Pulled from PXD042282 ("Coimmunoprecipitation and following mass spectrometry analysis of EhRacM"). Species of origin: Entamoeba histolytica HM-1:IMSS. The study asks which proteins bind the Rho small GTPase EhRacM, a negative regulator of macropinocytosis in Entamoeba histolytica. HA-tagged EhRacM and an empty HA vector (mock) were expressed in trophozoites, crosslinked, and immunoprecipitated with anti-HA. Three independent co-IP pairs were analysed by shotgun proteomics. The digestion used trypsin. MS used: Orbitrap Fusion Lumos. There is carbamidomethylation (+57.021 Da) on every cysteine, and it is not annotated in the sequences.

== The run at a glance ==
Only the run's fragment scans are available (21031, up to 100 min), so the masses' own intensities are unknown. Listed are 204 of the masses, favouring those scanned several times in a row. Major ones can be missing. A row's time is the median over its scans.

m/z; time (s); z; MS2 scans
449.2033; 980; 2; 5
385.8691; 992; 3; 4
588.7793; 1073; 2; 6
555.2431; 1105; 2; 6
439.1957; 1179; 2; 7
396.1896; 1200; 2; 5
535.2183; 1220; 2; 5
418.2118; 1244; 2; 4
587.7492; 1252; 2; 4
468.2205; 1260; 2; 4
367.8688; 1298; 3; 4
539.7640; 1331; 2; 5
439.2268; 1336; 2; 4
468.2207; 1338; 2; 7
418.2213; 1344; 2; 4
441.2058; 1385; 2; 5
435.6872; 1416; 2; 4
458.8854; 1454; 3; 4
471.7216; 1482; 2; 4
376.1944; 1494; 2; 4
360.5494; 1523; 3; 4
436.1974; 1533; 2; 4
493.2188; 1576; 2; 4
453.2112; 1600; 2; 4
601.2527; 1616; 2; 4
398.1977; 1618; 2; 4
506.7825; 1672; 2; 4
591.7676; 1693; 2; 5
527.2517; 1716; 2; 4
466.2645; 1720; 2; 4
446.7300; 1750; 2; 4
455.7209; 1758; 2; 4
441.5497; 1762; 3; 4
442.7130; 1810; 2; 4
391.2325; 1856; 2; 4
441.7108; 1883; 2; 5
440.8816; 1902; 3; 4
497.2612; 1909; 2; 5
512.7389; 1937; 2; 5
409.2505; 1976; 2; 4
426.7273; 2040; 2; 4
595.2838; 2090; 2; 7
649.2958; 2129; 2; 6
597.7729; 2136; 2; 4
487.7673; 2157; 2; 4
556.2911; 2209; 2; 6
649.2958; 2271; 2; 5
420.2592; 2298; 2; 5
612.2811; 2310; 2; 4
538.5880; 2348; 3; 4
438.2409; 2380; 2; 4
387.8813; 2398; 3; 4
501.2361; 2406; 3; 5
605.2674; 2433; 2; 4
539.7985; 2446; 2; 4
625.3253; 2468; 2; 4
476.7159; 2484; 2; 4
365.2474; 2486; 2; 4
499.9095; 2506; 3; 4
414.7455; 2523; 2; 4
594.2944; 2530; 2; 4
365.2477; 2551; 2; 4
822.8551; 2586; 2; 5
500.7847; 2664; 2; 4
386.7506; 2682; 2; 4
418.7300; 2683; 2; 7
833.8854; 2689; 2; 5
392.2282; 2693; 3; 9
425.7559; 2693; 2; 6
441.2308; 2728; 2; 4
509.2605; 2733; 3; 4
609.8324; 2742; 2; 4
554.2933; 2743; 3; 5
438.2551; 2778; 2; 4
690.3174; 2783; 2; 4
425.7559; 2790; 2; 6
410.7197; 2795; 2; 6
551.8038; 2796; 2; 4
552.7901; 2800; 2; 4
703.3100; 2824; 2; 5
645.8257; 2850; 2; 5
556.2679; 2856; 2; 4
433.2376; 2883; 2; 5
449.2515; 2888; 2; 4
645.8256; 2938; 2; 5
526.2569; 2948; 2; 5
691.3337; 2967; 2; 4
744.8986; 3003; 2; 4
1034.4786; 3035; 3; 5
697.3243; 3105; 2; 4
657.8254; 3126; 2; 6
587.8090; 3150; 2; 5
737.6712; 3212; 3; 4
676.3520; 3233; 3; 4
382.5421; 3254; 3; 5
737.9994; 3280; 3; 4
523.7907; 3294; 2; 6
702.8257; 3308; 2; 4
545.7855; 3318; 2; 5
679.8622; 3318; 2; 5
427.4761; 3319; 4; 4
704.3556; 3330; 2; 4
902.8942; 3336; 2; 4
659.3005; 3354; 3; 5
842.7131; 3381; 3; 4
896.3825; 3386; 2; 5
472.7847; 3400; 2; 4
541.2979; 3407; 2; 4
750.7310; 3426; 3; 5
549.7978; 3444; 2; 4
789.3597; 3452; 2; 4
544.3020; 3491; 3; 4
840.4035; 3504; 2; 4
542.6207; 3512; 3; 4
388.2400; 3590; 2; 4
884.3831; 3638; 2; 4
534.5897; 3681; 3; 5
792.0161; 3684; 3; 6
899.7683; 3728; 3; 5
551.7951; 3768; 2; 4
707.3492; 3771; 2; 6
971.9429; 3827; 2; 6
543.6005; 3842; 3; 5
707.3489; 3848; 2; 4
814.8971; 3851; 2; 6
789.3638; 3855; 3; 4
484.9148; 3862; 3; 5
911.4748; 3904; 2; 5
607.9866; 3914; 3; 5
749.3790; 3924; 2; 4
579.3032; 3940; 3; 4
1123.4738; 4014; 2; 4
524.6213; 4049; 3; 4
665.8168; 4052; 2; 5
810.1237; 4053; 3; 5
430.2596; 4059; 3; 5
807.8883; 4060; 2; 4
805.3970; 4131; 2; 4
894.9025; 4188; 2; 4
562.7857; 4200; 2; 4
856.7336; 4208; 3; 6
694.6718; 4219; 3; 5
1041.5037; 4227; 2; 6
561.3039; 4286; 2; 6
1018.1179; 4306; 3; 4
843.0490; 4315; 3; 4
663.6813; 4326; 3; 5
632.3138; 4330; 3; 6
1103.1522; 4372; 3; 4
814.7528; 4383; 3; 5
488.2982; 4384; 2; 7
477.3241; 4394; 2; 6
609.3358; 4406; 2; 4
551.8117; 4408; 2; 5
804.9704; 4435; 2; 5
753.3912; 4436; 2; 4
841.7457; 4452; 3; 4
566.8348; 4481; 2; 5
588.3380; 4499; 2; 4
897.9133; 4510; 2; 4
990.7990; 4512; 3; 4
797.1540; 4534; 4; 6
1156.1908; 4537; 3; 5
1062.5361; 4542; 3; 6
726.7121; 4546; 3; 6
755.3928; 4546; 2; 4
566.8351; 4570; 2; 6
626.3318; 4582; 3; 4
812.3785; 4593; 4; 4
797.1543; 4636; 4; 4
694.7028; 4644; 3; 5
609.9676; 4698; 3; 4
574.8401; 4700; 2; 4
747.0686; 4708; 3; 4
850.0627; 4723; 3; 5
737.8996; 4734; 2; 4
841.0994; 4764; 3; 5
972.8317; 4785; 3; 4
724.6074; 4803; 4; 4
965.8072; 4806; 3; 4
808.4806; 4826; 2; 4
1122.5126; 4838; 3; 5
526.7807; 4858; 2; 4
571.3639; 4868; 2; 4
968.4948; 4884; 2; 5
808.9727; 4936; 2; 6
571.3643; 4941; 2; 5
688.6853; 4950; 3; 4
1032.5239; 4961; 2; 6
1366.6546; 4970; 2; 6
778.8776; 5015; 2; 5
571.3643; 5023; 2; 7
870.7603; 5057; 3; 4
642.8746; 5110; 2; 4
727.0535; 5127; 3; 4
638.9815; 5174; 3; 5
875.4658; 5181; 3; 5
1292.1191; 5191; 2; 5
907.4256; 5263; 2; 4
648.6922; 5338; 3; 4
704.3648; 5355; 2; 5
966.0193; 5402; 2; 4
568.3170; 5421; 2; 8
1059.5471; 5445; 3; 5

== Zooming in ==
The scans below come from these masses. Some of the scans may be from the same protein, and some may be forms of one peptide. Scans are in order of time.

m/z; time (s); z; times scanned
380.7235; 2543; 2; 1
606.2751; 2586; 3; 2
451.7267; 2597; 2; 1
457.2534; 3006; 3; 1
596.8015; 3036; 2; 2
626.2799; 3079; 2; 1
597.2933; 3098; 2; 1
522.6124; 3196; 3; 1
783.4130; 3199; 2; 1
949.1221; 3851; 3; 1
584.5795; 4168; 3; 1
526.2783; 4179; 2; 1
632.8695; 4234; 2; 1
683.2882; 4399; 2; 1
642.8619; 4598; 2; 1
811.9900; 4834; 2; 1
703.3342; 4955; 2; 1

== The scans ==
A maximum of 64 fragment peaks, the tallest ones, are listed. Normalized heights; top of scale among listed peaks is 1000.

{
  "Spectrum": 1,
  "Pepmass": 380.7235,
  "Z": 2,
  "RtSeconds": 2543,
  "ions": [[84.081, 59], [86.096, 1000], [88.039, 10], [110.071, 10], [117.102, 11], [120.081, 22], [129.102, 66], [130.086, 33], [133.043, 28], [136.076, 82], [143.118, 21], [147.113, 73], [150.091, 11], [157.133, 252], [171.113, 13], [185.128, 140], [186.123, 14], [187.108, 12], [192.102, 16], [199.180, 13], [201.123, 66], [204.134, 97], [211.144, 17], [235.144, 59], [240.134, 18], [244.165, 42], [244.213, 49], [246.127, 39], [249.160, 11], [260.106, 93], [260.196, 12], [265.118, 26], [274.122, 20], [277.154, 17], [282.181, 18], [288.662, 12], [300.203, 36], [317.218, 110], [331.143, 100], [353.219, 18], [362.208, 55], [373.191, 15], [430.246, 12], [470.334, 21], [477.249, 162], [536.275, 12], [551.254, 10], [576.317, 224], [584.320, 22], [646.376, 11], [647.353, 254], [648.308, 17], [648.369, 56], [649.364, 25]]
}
Leading candidate: LAVCIGK
Probability correct: 0.99
Peak annotations:
mz,ion
147.113,y1
204.134,y2
317.218,y3
477.249,y4
576.317,y5
288.662,y5(2+)
647.353,y6
185.128,b2
129.102,y1-H2O
130.086,y1-NH3
186.123,y2-H2O
187.108,y2-NH3
157.133,a2
143.118,AV-CO internal
171.113,AV internal
246.127,CI-CO internal
260.106,VC internal
274.122,CI internal
331.143,AVC internal
373.191,VCI internal
84.081,imm K-NH3
86.096,imm L/I
133.043,imm C(cam)

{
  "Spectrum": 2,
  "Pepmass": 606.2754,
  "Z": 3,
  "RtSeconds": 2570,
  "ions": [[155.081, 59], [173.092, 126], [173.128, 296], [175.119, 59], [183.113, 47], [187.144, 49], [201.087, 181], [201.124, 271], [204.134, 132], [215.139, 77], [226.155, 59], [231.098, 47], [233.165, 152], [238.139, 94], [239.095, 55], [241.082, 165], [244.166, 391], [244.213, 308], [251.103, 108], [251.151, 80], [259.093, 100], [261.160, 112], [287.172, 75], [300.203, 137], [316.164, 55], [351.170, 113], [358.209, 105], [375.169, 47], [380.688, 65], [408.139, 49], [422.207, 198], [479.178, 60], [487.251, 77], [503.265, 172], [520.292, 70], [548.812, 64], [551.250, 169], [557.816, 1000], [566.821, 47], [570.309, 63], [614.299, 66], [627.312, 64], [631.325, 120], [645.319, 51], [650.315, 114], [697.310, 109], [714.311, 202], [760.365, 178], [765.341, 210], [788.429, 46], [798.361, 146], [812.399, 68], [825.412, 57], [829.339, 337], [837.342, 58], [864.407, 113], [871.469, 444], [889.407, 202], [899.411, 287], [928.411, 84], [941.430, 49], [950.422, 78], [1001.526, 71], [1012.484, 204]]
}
Leading candidate: KM(+15.99)NIQEEVDYEAM(+15.99)GK
Probability correct: 0.99
Peak annotations:
mz,ion
204.134,y2
351.170,y3
422.207,y4
551.250,y5
714.311,y6
829.339,y7
928.411,y8
503.265,b4
631.325,b5
316.164,b5(2+)
760.365,b6
380.688,b6(2+)
889.407,b7
287.172,y3-CH4SO
358.209,y4-CH4SO
487.251,y5-CH4SO
650.315,y6-CH4SO
765.341,y7-CH4SO
864.407,y8-CH4SO
614.299,b5-NH3
825.412,b7-CH4SO
375.169,M(+15.99)NI internal
408.139,DYE internal
479.178,DYEA internal

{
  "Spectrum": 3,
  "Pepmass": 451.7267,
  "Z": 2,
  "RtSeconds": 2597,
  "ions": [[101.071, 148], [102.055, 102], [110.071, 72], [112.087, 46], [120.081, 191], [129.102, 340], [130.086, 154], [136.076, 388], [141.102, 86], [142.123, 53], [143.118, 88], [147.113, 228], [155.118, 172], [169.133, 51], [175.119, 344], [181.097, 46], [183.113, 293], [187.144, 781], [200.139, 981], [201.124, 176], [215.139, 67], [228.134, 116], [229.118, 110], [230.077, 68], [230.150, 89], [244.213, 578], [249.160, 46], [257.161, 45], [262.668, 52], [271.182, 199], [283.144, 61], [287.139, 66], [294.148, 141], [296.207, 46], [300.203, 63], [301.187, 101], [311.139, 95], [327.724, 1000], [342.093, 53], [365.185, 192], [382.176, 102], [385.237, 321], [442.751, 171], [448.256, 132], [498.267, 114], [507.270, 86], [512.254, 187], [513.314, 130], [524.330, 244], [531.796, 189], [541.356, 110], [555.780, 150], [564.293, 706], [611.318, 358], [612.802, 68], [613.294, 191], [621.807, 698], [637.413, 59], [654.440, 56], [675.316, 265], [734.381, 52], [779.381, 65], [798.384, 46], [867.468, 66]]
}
Leading candidate: NIYFAM(+15.99)K
Probability correct: 0.99
Peak annotations:
mz,ion
147.113,y1
294.148,y2
365.185,y3
512.254,y4
675.316,y5
228.134,b2
129.102,y1-H2O
130.086,y1-NH3
230.150,y2-CH4SO
301.187,y3-CH4SO
448.256,y4-CH4SO
611.318,y5-CH4SO
200.139,a2
382.176,YFA internal
120.081,imm F
136.076,imm Y

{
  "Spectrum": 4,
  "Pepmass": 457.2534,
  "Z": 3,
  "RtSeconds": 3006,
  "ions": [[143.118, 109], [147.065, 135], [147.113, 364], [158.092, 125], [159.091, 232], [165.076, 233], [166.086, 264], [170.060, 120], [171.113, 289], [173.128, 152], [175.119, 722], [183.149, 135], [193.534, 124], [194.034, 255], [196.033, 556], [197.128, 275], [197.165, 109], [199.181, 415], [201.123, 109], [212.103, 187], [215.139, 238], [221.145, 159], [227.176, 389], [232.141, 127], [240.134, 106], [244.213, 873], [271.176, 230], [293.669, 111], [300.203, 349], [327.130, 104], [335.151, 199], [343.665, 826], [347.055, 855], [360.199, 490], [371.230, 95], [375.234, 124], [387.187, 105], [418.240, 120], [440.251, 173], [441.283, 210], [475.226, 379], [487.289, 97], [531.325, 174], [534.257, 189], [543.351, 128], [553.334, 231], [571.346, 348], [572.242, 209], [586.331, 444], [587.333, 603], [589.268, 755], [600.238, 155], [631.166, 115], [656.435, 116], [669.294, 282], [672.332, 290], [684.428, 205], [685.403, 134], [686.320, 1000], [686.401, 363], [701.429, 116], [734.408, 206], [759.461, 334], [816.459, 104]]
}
Leading candidate: KIEISLPNDQGR
Probability correct: 0.99
Peak annotations:
mz,ion
175.119,y1
232.141,y2
360.199,y3
475.226,y4
589.268,y5
686.320,y6
343.665,y6(2+)
371.230,b3
571.346,b5
684.428,b6
158.092,y1-NH3
572.242,y5-NH3
669.294,y6-NH3
335.151,y6-NH3(2+)
553.334,b5-H2O
543.351,a5
656.435,a6
327.130,PND internal

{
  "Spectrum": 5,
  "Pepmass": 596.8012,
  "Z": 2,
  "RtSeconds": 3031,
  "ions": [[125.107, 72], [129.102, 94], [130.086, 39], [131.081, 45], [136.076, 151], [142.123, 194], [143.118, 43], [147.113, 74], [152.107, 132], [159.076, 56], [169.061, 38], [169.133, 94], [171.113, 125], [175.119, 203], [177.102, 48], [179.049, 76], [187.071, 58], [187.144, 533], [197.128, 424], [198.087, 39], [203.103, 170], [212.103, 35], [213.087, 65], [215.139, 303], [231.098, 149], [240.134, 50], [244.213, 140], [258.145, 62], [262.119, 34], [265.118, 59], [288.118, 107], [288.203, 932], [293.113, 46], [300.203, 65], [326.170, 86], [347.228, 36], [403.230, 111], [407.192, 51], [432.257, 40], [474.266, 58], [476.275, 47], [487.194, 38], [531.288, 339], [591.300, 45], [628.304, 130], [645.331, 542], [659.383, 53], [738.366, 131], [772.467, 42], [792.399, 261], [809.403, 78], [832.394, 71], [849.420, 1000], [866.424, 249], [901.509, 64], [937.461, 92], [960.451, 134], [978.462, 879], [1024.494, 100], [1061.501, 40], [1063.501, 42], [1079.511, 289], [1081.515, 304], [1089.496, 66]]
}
Leading candidate: LTEGFNGADLR
Probability correct: 0.99
Peak annotations:
mz,ion
175.119,y1
288.203,y2
403.230,y3
474.266,y4
531.288,y5
645.331,y6
792.399,y7
849.420,y8
978.462,y9
1079.511,y10
215.139,b2
628.304,y6-NH3
832.394,y8-NH3
960.451,y9-H2O
1061.501,y10-H2O
197.128,b2-H2O
326.170,b3-H2O
187.144,a2
159.076,EG-CO internal
169.061,EG-H2O internal
187.071,EG internal
203.103,TE-CO internal
213.087,TE-H2O internal
231.098,TE internal
262.119,FN internal
288.118,TEG internal
Looks chimeric with: VPGAQFESDIK, 2+, precursor 595.81. Ions: y1 147.113, y5 591.300, y6 738.366, y7 866.424, y8 937.461

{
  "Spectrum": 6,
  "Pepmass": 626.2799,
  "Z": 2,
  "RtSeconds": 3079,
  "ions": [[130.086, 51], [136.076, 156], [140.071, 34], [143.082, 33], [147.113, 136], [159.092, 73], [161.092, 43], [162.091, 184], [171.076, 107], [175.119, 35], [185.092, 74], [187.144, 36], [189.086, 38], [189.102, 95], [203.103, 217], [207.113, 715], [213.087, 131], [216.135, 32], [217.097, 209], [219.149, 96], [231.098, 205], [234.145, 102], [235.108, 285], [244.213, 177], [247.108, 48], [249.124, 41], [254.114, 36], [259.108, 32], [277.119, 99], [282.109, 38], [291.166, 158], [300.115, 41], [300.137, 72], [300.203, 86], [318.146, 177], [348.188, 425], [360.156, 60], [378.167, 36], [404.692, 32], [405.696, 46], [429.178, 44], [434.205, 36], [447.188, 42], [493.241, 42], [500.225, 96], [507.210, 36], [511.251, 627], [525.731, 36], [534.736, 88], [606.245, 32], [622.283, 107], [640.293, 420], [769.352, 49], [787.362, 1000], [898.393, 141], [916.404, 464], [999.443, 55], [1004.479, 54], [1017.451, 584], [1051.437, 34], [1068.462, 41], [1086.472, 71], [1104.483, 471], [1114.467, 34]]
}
Leading candidate: FSTEFEYGGSK
Probability correct: 0.99
Peak annotations:
mz,ion
147.113,y1
234.145,y2
291.166,y3
348.188,y4
511.251,y5
640.293,y6
787.362,y7
916.404,y8
1017.451,y9
1104.483,y10
235.108,b2
130.086,y1-NH3
216.135,y2-H2O
493.241,y5-H2O
622.283,y6-H2O
769.352,y7-H2O
898.393,y8-H2O
999.443,y9-H2O
500.225,y9-H2O(2+)
1086.472,y10-H2O
217.097,b2-H2O
318.146,b3-H2O
447.188,b4-H2O
207.113,a2
161.092,ST-CO internal
171.076,ST-H2O internal
189.086,ST internal
203.103,TE-CO internal
213.087,TE-H2O internal
231.098,TE internal
249.124,EF-CO internal
259.108,EF-H2O internal
277.119,EF internal
360.156,TEF-H2O internal
378.167,TEF internal
507.210,TEFE internal
136.076,imm Y

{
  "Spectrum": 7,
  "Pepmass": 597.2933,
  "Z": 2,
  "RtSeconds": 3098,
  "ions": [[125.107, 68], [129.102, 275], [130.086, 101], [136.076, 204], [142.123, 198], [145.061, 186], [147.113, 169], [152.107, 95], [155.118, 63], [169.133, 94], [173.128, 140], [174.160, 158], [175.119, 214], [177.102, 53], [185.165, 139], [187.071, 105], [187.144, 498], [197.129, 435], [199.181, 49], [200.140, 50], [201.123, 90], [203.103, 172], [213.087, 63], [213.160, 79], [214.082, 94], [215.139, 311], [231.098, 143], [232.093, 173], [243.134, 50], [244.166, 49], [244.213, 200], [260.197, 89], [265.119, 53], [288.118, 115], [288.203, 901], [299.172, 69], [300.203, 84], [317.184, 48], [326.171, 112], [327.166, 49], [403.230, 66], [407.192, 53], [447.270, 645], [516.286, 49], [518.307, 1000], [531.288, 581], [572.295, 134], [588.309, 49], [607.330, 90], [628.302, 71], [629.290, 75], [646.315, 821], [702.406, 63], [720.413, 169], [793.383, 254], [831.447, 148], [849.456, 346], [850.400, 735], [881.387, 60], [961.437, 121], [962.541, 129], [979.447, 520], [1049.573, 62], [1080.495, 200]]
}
Against scan 5, this peptide measures about 0.98 Da heavier. Recurring here: that scan's b2, y1, y2, y3 and y5. Moved by the same mass: that scan's y6 to 646.315, y7 to 793.383, y8 to 850.400, y9 to 979.447, y10 to 1080.495.
Leading candidate: LTEGFN(+0.98)GADLR
Probability correct: 0.99
Peak annotations:
mz,ion
175.119,y1
288.203,y2
403.230,y3
531.288,y5
646.315,y6
793.383,y7
850.400,y8
979.447,y9
1080.495,y10
215.139,b2
628.302,y6-H2O
629.290,y6-NH3
961.437,y9-H2O
197.129,b2-H2O
326.171,b3-H2O
187.144,a2
187.071,EG internal
203.103,TE-CO internal
213.087,TE-H2O internal
231.098,TE internal
288.118,TEG internal

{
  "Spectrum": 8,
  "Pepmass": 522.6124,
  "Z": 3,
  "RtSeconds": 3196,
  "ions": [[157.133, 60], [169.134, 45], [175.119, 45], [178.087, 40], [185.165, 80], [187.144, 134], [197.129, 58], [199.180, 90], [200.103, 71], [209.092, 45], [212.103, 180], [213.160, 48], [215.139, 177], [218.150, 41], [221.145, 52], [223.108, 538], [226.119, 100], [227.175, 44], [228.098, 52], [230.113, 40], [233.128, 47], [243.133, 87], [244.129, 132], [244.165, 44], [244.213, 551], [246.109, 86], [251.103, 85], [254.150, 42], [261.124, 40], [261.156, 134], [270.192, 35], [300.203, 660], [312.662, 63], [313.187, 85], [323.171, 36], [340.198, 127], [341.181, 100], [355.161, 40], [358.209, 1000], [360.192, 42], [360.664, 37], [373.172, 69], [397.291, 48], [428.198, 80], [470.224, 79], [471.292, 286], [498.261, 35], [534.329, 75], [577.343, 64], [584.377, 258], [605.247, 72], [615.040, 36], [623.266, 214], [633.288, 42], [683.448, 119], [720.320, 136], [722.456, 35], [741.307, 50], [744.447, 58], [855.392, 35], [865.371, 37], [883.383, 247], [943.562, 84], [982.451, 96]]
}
Leading candidate: SYDKEPYVILPNK
Probability correct: 0.99
Peak annotations:
mz,ion
261.156,y2
358.209,y3
471.292,y4
584.377,y5
683.448,y6
943.562,y8
251.103,b2
623.266,b5
720.320,b6
360.664,b6(2+)
883.383,b7
982.451,b8
244.129,y2-NH3
340.198,y3-H2O
341.181,y3-NH3
865.371,b7-H2O
223.108,a2
855.392,a7
185.165,VI-CO internal
199.180,IL-CO internal
212.103,PN internal
213.160,VI internal
227.175,IL internal
233.128,PY-CO internal
261.124,PY internal
355.161,DKE-H2O internal
360.192,PYV internal
373.172,DKE internal
470.224,DKEP internal

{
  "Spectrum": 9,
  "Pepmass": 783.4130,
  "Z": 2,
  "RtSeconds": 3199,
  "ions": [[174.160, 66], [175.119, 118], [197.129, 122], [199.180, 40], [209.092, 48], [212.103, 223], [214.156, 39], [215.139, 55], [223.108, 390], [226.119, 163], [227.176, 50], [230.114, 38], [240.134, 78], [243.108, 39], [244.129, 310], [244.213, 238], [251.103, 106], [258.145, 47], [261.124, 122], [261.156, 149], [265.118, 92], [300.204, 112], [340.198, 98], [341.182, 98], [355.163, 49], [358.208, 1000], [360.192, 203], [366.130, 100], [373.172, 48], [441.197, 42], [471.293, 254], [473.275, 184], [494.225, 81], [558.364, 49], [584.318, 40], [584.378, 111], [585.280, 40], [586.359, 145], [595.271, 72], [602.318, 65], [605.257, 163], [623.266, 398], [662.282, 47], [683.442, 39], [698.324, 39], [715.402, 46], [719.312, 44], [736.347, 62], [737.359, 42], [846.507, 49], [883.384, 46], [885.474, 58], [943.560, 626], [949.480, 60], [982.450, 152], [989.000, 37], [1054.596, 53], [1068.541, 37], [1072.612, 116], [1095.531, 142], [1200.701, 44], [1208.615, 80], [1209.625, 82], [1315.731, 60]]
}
The same neutral mass as scan 8, in a different charge state and at about the same time. Recurring here: that scan's b7, b8, y2, y3, y4, y5, y6 and y8.
Leading candidate: SYDKEPYVILPNK
Probability correct: 0.99
Peak annotations:
mz,ion
261.156,y2
358.208,y3
471.293,y4
584.378,y5
683.442,y6
846.507,y7
943.560,y8
1072.612,y9
1200.701,y10
1315.731,y11
251.103,b2
366.130,b3
494.225,b4
623.266,b5
883.384,b7
982.450,b8
1095.531,b9
1208.615,b10
244.129,y2-NH3
340.198,y3-H2O
341.182,y3-NH3
1054.596,y9-H2O
605.257,b5-H2O
223.108,a2
595.271,a5
199.180,IL-CO internal
212.103,PN internal
227.176,IL internal
240.134,KE-H2O internal
258.145,KE internal
261.124,PY internal
355.163,DKE-H2O internal
360.192,PYV internal
373.172,DKE internal
473.275,PYVI internal
586.359,PYVIL internal
1209.625,b10+i

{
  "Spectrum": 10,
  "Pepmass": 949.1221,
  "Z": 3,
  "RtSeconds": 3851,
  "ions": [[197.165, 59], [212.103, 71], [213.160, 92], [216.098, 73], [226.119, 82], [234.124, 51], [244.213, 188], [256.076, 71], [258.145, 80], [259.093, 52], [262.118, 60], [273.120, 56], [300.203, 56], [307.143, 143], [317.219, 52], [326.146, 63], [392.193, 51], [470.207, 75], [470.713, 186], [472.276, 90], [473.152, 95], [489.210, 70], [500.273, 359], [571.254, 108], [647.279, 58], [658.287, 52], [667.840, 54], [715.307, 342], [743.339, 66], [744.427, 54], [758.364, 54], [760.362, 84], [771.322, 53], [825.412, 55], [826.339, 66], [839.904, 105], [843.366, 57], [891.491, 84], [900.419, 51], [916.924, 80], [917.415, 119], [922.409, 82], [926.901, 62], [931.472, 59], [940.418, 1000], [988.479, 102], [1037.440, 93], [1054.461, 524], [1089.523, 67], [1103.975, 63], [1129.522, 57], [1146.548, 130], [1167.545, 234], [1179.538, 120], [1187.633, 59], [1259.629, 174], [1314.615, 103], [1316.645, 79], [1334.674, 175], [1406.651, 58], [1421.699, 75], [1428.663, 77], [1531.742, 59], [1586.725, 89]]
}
Leading candidate: KEEIPNNYTGIGTNFINPQGSTYCK
Probability correct: 0.99
Peak annotations:
mz,ion
307.143,y2
470.207,y3
571.254,y4
658.287,y5
715.307,y6
843.366,y7
940.418,y8
470.713,y8(2+)
1054.461,y9
1167.545,y10
1314.615,y11
1428.663,y12
1586.725,y14
258.145,b2
500.273,b4
825.412,b7
988.479,b8
1089.523,b9
1146.548,b10
1259.629,b11
1316.645,b12
1531.742,b14
839.904,b15(2+)
826.339,y7-NH3
922.409,y8-H2O
1037.440,y9-NH3
1129.522,b10-NH3
472.276,a4
212.103,PN internal
216.098,TN internal
226.119,PQ internal
234.124,NF-CO internal
259.093,EE internal
262.118,NF internal
273.120,GTN internal
326.146,PNN internal
489.210,PNNY internal
647.279,PNNYTG internal

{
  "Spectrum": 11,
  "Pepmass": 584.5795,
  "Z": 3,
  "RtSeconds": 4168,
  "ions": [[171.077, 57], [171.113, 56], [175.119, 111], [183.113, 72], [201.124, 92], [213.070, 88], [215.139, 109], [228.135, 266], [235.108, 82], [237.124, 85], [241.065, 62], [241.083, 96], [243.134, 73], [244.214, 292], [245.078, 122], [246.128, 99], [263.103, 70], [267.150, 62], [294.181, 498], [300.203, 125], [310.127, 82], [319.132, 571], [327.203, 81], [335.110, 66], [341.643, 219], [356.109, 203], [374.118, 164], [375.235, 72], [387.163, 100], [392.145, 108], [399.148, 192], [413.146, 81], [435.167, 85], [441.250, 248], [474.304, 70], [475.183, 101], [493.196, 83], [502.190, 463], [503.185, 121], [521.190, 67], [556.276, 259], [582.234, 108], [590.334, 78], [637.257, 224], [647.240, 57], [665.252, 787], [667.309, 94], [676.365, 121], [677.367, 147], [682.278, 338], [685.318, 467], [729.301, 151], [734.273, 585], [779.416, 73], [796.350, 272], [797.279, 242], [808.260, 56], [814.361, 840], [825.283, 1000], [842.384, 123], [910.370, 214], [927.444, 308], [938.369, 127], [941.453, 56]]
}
Leading candidate: DDRDYCIEEDFFK
Probability correct: 0.99
Peak annotations:
mz,ion
294.181,y2
441.250,y3
556.276,y4
685.318,y5
814.361,y6
927.444,y7
387.163,b3
502.190,b4
665.252,b5
825.283,b6
413.146,b6(2+)
938.369,b7
667.309,y5-H2O
796.350,y6-H2O
647.240,b5-H2O
808.260,b6-NH3
637.257,a5
910.370,a7
215.139,IE-CO internal
235.108,DF-CO internal
243.134,IE internal
245.078,ED internal
263.103,DF internal
356.109,EED-H2O internal
374.118,EED internal
392.145,EDF internal
521.190,EEDF internal

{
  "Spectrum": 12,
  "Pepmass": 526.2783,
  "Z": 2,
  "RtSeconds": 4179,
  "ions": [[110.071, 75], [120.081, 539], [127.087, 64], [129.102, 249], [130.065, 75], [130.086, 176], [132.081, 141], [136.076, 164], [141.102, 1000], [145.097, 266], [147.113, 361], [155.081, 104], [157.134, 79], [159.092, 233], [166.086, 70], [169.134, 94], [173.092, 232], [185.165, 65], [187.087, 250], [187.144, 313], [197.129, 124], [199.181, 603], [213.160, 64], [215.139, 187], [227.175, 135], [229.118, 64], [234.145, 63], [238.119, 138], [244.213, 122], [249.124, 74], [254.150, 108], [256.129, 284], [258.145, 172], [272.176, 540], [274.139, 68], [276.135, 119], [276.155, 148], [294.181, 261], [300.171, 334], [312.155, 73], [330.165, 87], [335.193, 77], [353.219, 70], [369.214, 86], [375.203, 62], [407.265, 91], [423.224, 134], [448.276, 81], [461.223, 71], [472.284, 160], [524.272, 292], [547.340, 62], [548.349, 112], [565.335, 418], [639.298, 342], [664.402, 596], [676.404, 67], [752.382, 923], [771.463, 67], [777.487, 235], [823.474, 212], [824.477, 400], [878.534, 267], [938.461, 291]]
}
Leading candidate: LWIDTFEK
Probability correct: 0.99
Peak annotations:
mz,ion
147.113,y1
276.155,y2
423.224,y3
524.272,y4
639.298,y5
752.382,y6
938.461,y7
300.171,b2
129.102,y1-H2O
130.086,y1-NH3
258.145,y2-H2O
461.223,y7-NH3(2+)
272.176,a2
312.155,IDT-H2O internal
330.165,IDT internal
120.081,imm F
159.092,imm W
Looks chimeric with: ATTLVGTLFK, 2+, precursor 525.81. Ions: b2 173.092, b3 274.139, y2 294.181, y3 407.265, y5 565.335, y6 664.402, y7 777.487, y8 878.534

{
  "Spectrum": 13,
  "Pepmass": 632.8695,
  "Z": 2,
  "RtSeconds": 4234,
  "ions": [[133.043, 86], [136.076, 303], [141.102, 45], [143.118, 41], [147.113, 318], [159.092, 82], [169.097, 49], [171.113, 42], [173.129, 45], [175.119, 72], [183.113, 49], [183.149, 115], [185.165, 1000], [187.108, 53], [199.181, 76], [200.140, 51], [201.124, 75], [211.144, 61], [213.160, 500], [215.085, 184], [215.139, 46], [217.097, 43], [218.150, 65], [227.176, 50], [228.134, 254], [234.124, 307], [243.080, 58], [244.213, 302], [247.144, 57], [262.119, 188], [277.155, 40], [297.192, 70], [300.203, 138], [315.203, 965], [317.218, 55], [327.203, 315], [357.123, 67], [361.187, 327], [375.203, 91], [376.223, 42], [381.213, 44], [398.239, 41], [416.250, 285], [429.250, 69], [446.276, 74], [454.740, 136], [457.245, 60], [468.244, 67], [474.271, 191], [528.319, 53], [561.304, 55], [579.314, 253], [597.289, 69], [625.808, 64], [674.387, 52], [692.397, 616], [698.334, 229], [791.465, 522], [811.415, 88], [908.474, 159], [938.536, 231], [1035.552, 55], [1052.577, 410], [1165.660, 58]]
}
Leading candidate: VLNFVIYTPAK
Probability correct: 0.99
Peak annotations:
mz,ion
147.113,y1
218.150,y2
315.203,y3
416.250,y4
579.314,y5
692.397,y6
791.465,y7
938.536,y8
1052.577,y9
1165.660,y10
213.160,b2
327.203,b3
474.271,b4
200.140,y2-H2O
201.124,y2-NH3
297.192,y3-H2O
398.239,y4-H2O
561.304,y5-H2O
674.387,y6-H2O
1035.552,y9-NH3
457.245,b4-NH3
185.165,a2
446.276,a4
141.102,PA-CO internal
169.097,PA internal
228.134,LN internal
234.124,NF-CO internal
247.144,FV internal
262.119,NF internal
277.155,IY internal
361.187,NFV internal
375.203,LNF internal
376.223,VIY internal
136.076,imm Y

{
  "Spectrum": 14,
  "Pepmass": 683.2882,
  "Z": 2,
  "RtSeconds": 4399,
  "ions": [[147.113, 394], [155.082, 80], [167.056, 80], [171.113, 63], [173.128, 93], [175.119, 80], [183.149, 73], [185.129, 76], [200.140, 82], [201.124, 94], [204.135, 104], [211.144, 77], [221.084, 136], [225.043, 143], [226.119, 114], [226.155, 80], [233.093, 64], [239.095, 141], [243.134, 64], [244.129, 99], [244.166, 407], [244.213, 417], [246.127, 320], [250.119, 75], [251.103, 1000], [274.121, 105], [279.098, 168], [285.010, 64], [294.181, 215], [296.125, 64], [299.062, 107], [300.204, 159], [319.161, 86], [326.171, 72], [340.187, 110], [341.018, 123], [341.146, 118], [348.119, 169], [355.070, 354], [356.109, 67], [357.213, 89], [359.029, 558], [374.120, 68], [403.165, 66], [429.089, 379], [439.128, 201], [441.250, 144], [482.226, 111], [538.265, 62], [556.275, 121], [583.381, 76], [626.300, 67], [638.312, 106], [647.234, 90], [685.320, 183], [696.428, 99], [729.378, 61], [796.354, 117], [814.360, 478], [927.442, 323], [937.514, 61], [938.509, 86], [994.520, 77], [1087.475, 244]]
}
Compared with scan 11, this peptide measures about 386.15 Da lighter. Shared peaks include scan 11's y2, y3, y4, y5, y6 and y7. Shifted by that mass: that scan's b5 to 279.098 (b2 here), b6 to 439.128 (b3 here).
Leading candidate: DYCIEEDFFK
Probability correct: 0.99
Peak annotations:
mz,ion
147.113,y1
294.181,y2
441.250,y3
556.275,y4
685.320,y5
814.360,y6
927.442,y7
1087.475,y8
279.098,b2
439.128,b3
538.265,y4-H2O
796.354,y6-H2O
251.103,a2
356.109,EED-H2O internal
374.120,EED internal
403.165,CIE internal

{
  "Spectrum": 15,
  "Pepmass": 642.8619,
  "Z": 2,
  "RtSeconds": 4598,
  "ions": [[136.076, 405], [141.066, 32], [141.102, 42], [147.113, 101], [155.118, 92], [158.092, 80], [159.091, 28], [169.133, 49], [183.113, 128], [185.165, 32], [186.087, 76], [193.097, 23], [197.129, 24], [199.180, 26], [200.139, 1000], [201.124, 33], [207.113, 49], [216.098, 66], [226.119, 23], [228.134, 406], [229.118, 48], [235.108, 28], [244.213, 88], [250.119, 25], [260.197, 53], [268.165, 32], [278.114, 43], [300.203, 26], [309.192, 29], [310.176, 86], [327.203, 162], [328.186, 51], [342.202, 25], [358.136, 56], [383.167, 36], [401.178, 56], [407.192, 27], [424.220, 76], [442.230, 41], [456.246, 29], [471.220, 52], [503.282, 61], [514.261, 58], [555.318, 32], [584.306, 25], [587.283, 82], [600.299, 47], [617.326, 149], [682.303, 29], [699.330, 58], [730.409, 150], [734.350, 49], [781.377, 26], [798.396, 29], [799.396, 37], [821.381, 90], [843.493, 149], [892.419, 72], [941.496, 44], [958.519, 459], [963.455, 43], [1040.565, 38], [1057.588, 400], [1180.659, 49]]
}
Leading candidate: NLVDLLNNEIK
Probability correct: 0.99
Peak annotations:
mz,ion
147.113,y1
260.197,y2
503.282,y4
617.326,y5
730.409,y6
843.493,y7
958.519,y8
1057.588,y9
228.134,b2
327.203,b3
442.230,b4
555.318,b5
600.299,y5-NH3
941.496,y8-NH3
1040.565,y9-NH3
309.192,b3-H2O
310.176,b3-NH3
424.220,b4-H2O
200.139,a2
201.124,DL-CO internal
229.118,DL internal
328.186,LVD internal
342.202,DLL internal
358.136,NNE internal
456.246,DLLN internal
471.220,LNNE internal

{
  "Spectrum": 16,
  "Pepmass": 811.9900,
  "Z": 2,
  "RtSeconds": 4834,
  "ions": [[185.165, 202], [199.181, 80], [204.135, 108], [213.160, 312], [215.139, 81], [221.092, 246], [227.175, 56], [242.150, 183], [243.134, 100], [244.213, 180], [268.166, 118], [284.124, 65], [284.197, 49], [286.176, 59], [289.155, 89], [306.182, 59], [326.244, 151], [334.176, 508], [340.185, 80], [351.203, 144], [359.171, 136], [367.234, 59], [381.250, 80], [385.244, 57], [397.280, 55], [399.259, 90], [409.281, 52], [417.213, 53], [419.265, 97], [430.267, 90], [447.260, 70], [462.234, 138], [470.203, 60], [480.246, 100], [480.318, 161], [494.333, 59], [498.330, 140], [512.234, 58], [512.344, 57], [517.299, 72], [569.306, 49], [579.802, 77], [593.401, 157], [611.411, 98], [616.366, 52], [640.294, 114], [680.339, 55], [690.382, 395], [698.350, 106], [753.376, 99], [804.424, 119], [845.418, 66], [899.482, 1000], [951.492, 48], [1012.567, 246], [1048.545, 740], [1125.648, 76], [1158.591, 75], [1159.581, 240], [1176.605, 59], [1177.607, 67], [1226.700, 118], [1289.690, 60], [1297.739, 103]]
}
Leading candidate: VLIATLIPGEVEQLK
Probability correct: 0.99
Peak annotations:
mz,ion
517.299,y4
616.366,y5
899.482,y8
1012.567,y9
1125.648,y10
1226.700,y11
1297.739,y12
213.160,b2
326.244,b3
397.280,b4
498.330,b5
611.411,b6
480.318,b5-H2O
593.401,b6-H2O
185.165,a2
268.166,IPG internal
284.124,PGE internal
286.176,IAT internal
381.250,LIPG internal
399.259,LIAT internal
512.234,PGEVE internal
640.294,PGEVEQ internal

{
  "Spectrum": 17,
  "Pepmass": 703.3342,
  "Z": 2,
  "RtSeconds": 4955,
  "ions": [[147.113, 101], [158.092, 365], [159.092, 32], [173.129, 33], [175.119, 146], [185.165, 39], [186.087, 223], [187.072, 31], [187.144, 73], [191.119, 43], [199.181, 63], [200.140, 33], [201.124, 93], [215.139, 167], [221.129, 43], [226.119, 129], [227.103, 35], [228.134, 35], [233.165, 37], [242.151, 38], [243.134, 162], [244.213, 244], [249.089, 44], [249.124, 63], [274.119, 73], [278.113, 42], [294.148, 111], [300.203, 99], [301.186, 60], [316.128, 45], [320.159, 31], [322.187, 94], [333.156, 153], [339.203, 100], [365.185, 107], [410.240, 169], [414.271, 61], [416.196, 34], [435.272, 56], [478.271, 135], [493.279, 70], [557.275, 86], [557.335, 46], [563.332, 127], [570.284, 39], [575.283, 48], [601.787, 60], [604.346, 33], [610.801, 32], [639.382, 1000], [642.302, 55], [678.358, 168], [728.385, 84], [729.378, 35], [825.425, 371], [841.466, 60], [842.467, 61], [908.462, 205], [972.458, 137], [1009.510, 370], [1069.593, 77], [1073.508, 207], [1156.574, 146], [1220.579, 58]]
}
Leading candidate: NAFTM(+15.99)FDQLFR
Probability correct: 0.99
Peak annotations:
mz,ion
175.119,y1
322.187,y2
435.272,y3
563.332,y4
678.358,y5
825.425,y6
972.458,y7
1073.508,y8
1220.579,y9
186.087,b2
333.156,b3
908.462,y7-CH4SO
1009.510,y8-CH4SO
1156.574,y9-CH4SO
601.787,y9-H2O(2+)
316.128,b3-NH3
416.196,b4-H2O
158.092,a2
320.159,AFT internal

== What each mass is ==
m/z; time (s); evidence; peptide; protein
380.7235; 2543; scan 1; LAVCIGK; Uncharacterized protein (C4M7X1)
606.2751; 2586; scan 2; KM(+15.99)NIQEEVDYEAM(+15.99)GK; 26S protease regulatory subunit, putative (C4LZW8)
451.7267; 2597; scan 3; NIYFAM(+15.99)K; Uncharacterized protein (C4M7X1)
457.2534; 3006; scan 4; KIEISLPNDQGR; 26S protease regulatory subunit, putative (C4LZW8)
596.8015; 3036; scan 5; LTEGFNGADLR; 26S protease regulatory subunit, putative (C4LZW8)
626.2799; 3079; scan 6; FSTEFEYGGSK; Uncharacterized protein (C4M7X1)
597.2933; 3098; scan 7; LTEGFN(+0.98)GADLR; 26S protease regulatory subunit, putative (C4LZW8)
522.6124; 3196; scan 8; SYDKEPYVILPNK; Uncharacterized protein (C4M7X1)
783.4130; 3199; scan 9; SYDKEPYVILPNK; Uncharacterized protein (C4M7X1)
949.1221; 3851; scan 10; KEEIPNNYTGIGTNFINPQGSTYCK; Uncharacterized protein (C4M7X1)
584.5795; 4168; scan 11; DDRDYCIEEDFFK; 26S protease regulatory subunit, putative (C4LZW8)
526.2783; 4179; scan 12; LWIDTFEK; PH domain containing protein (C4LTE4)
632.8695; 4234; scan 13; VLNFVIYTPAK; Uncharacterized protein (C4M7X1)
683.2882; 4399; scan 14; DYCIEEDFFK; 26S protease regulatory subunit, putative (C4LZW8)
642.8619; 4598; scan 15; NLVDLLNNEIK; PH domain containing protein (C4LTE4)
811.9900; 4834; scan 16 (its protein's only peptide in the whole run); VLIATLIPGEVEQLK; Nucleoplasmin-like domain-containing protein (C4M6L9) (rests on one peptide)
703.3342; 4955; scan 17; NAFTM(+15.99)FDQLFR; PH domain containing protein (C4LTE4)

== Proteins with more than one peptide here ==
- Scans 1, 3, 6, 8, 9, 10 and 13: 6 peptides of Uncharacterized protein (EHI_047800, C4M7X1). These scans cover residues 82-113, 170-182, 186-196, 201-211 and 215-221 of its 304 residues.
- Scans 2, 4, 5, 7, 11 and 14: 5 peptides of 26S protease regulatory subunit, putative (EHI_194570, C4LZW8). These scans cover residues 300-311, 321-346 and 359-371 of its 391 residues.
- Scans 12, 15 and 17: 3 peptides of PH domain containing protein (EHI_045310, C4LTE4). These scans cover residues 90-97, 202-212 and 228-238 of its 308 residues.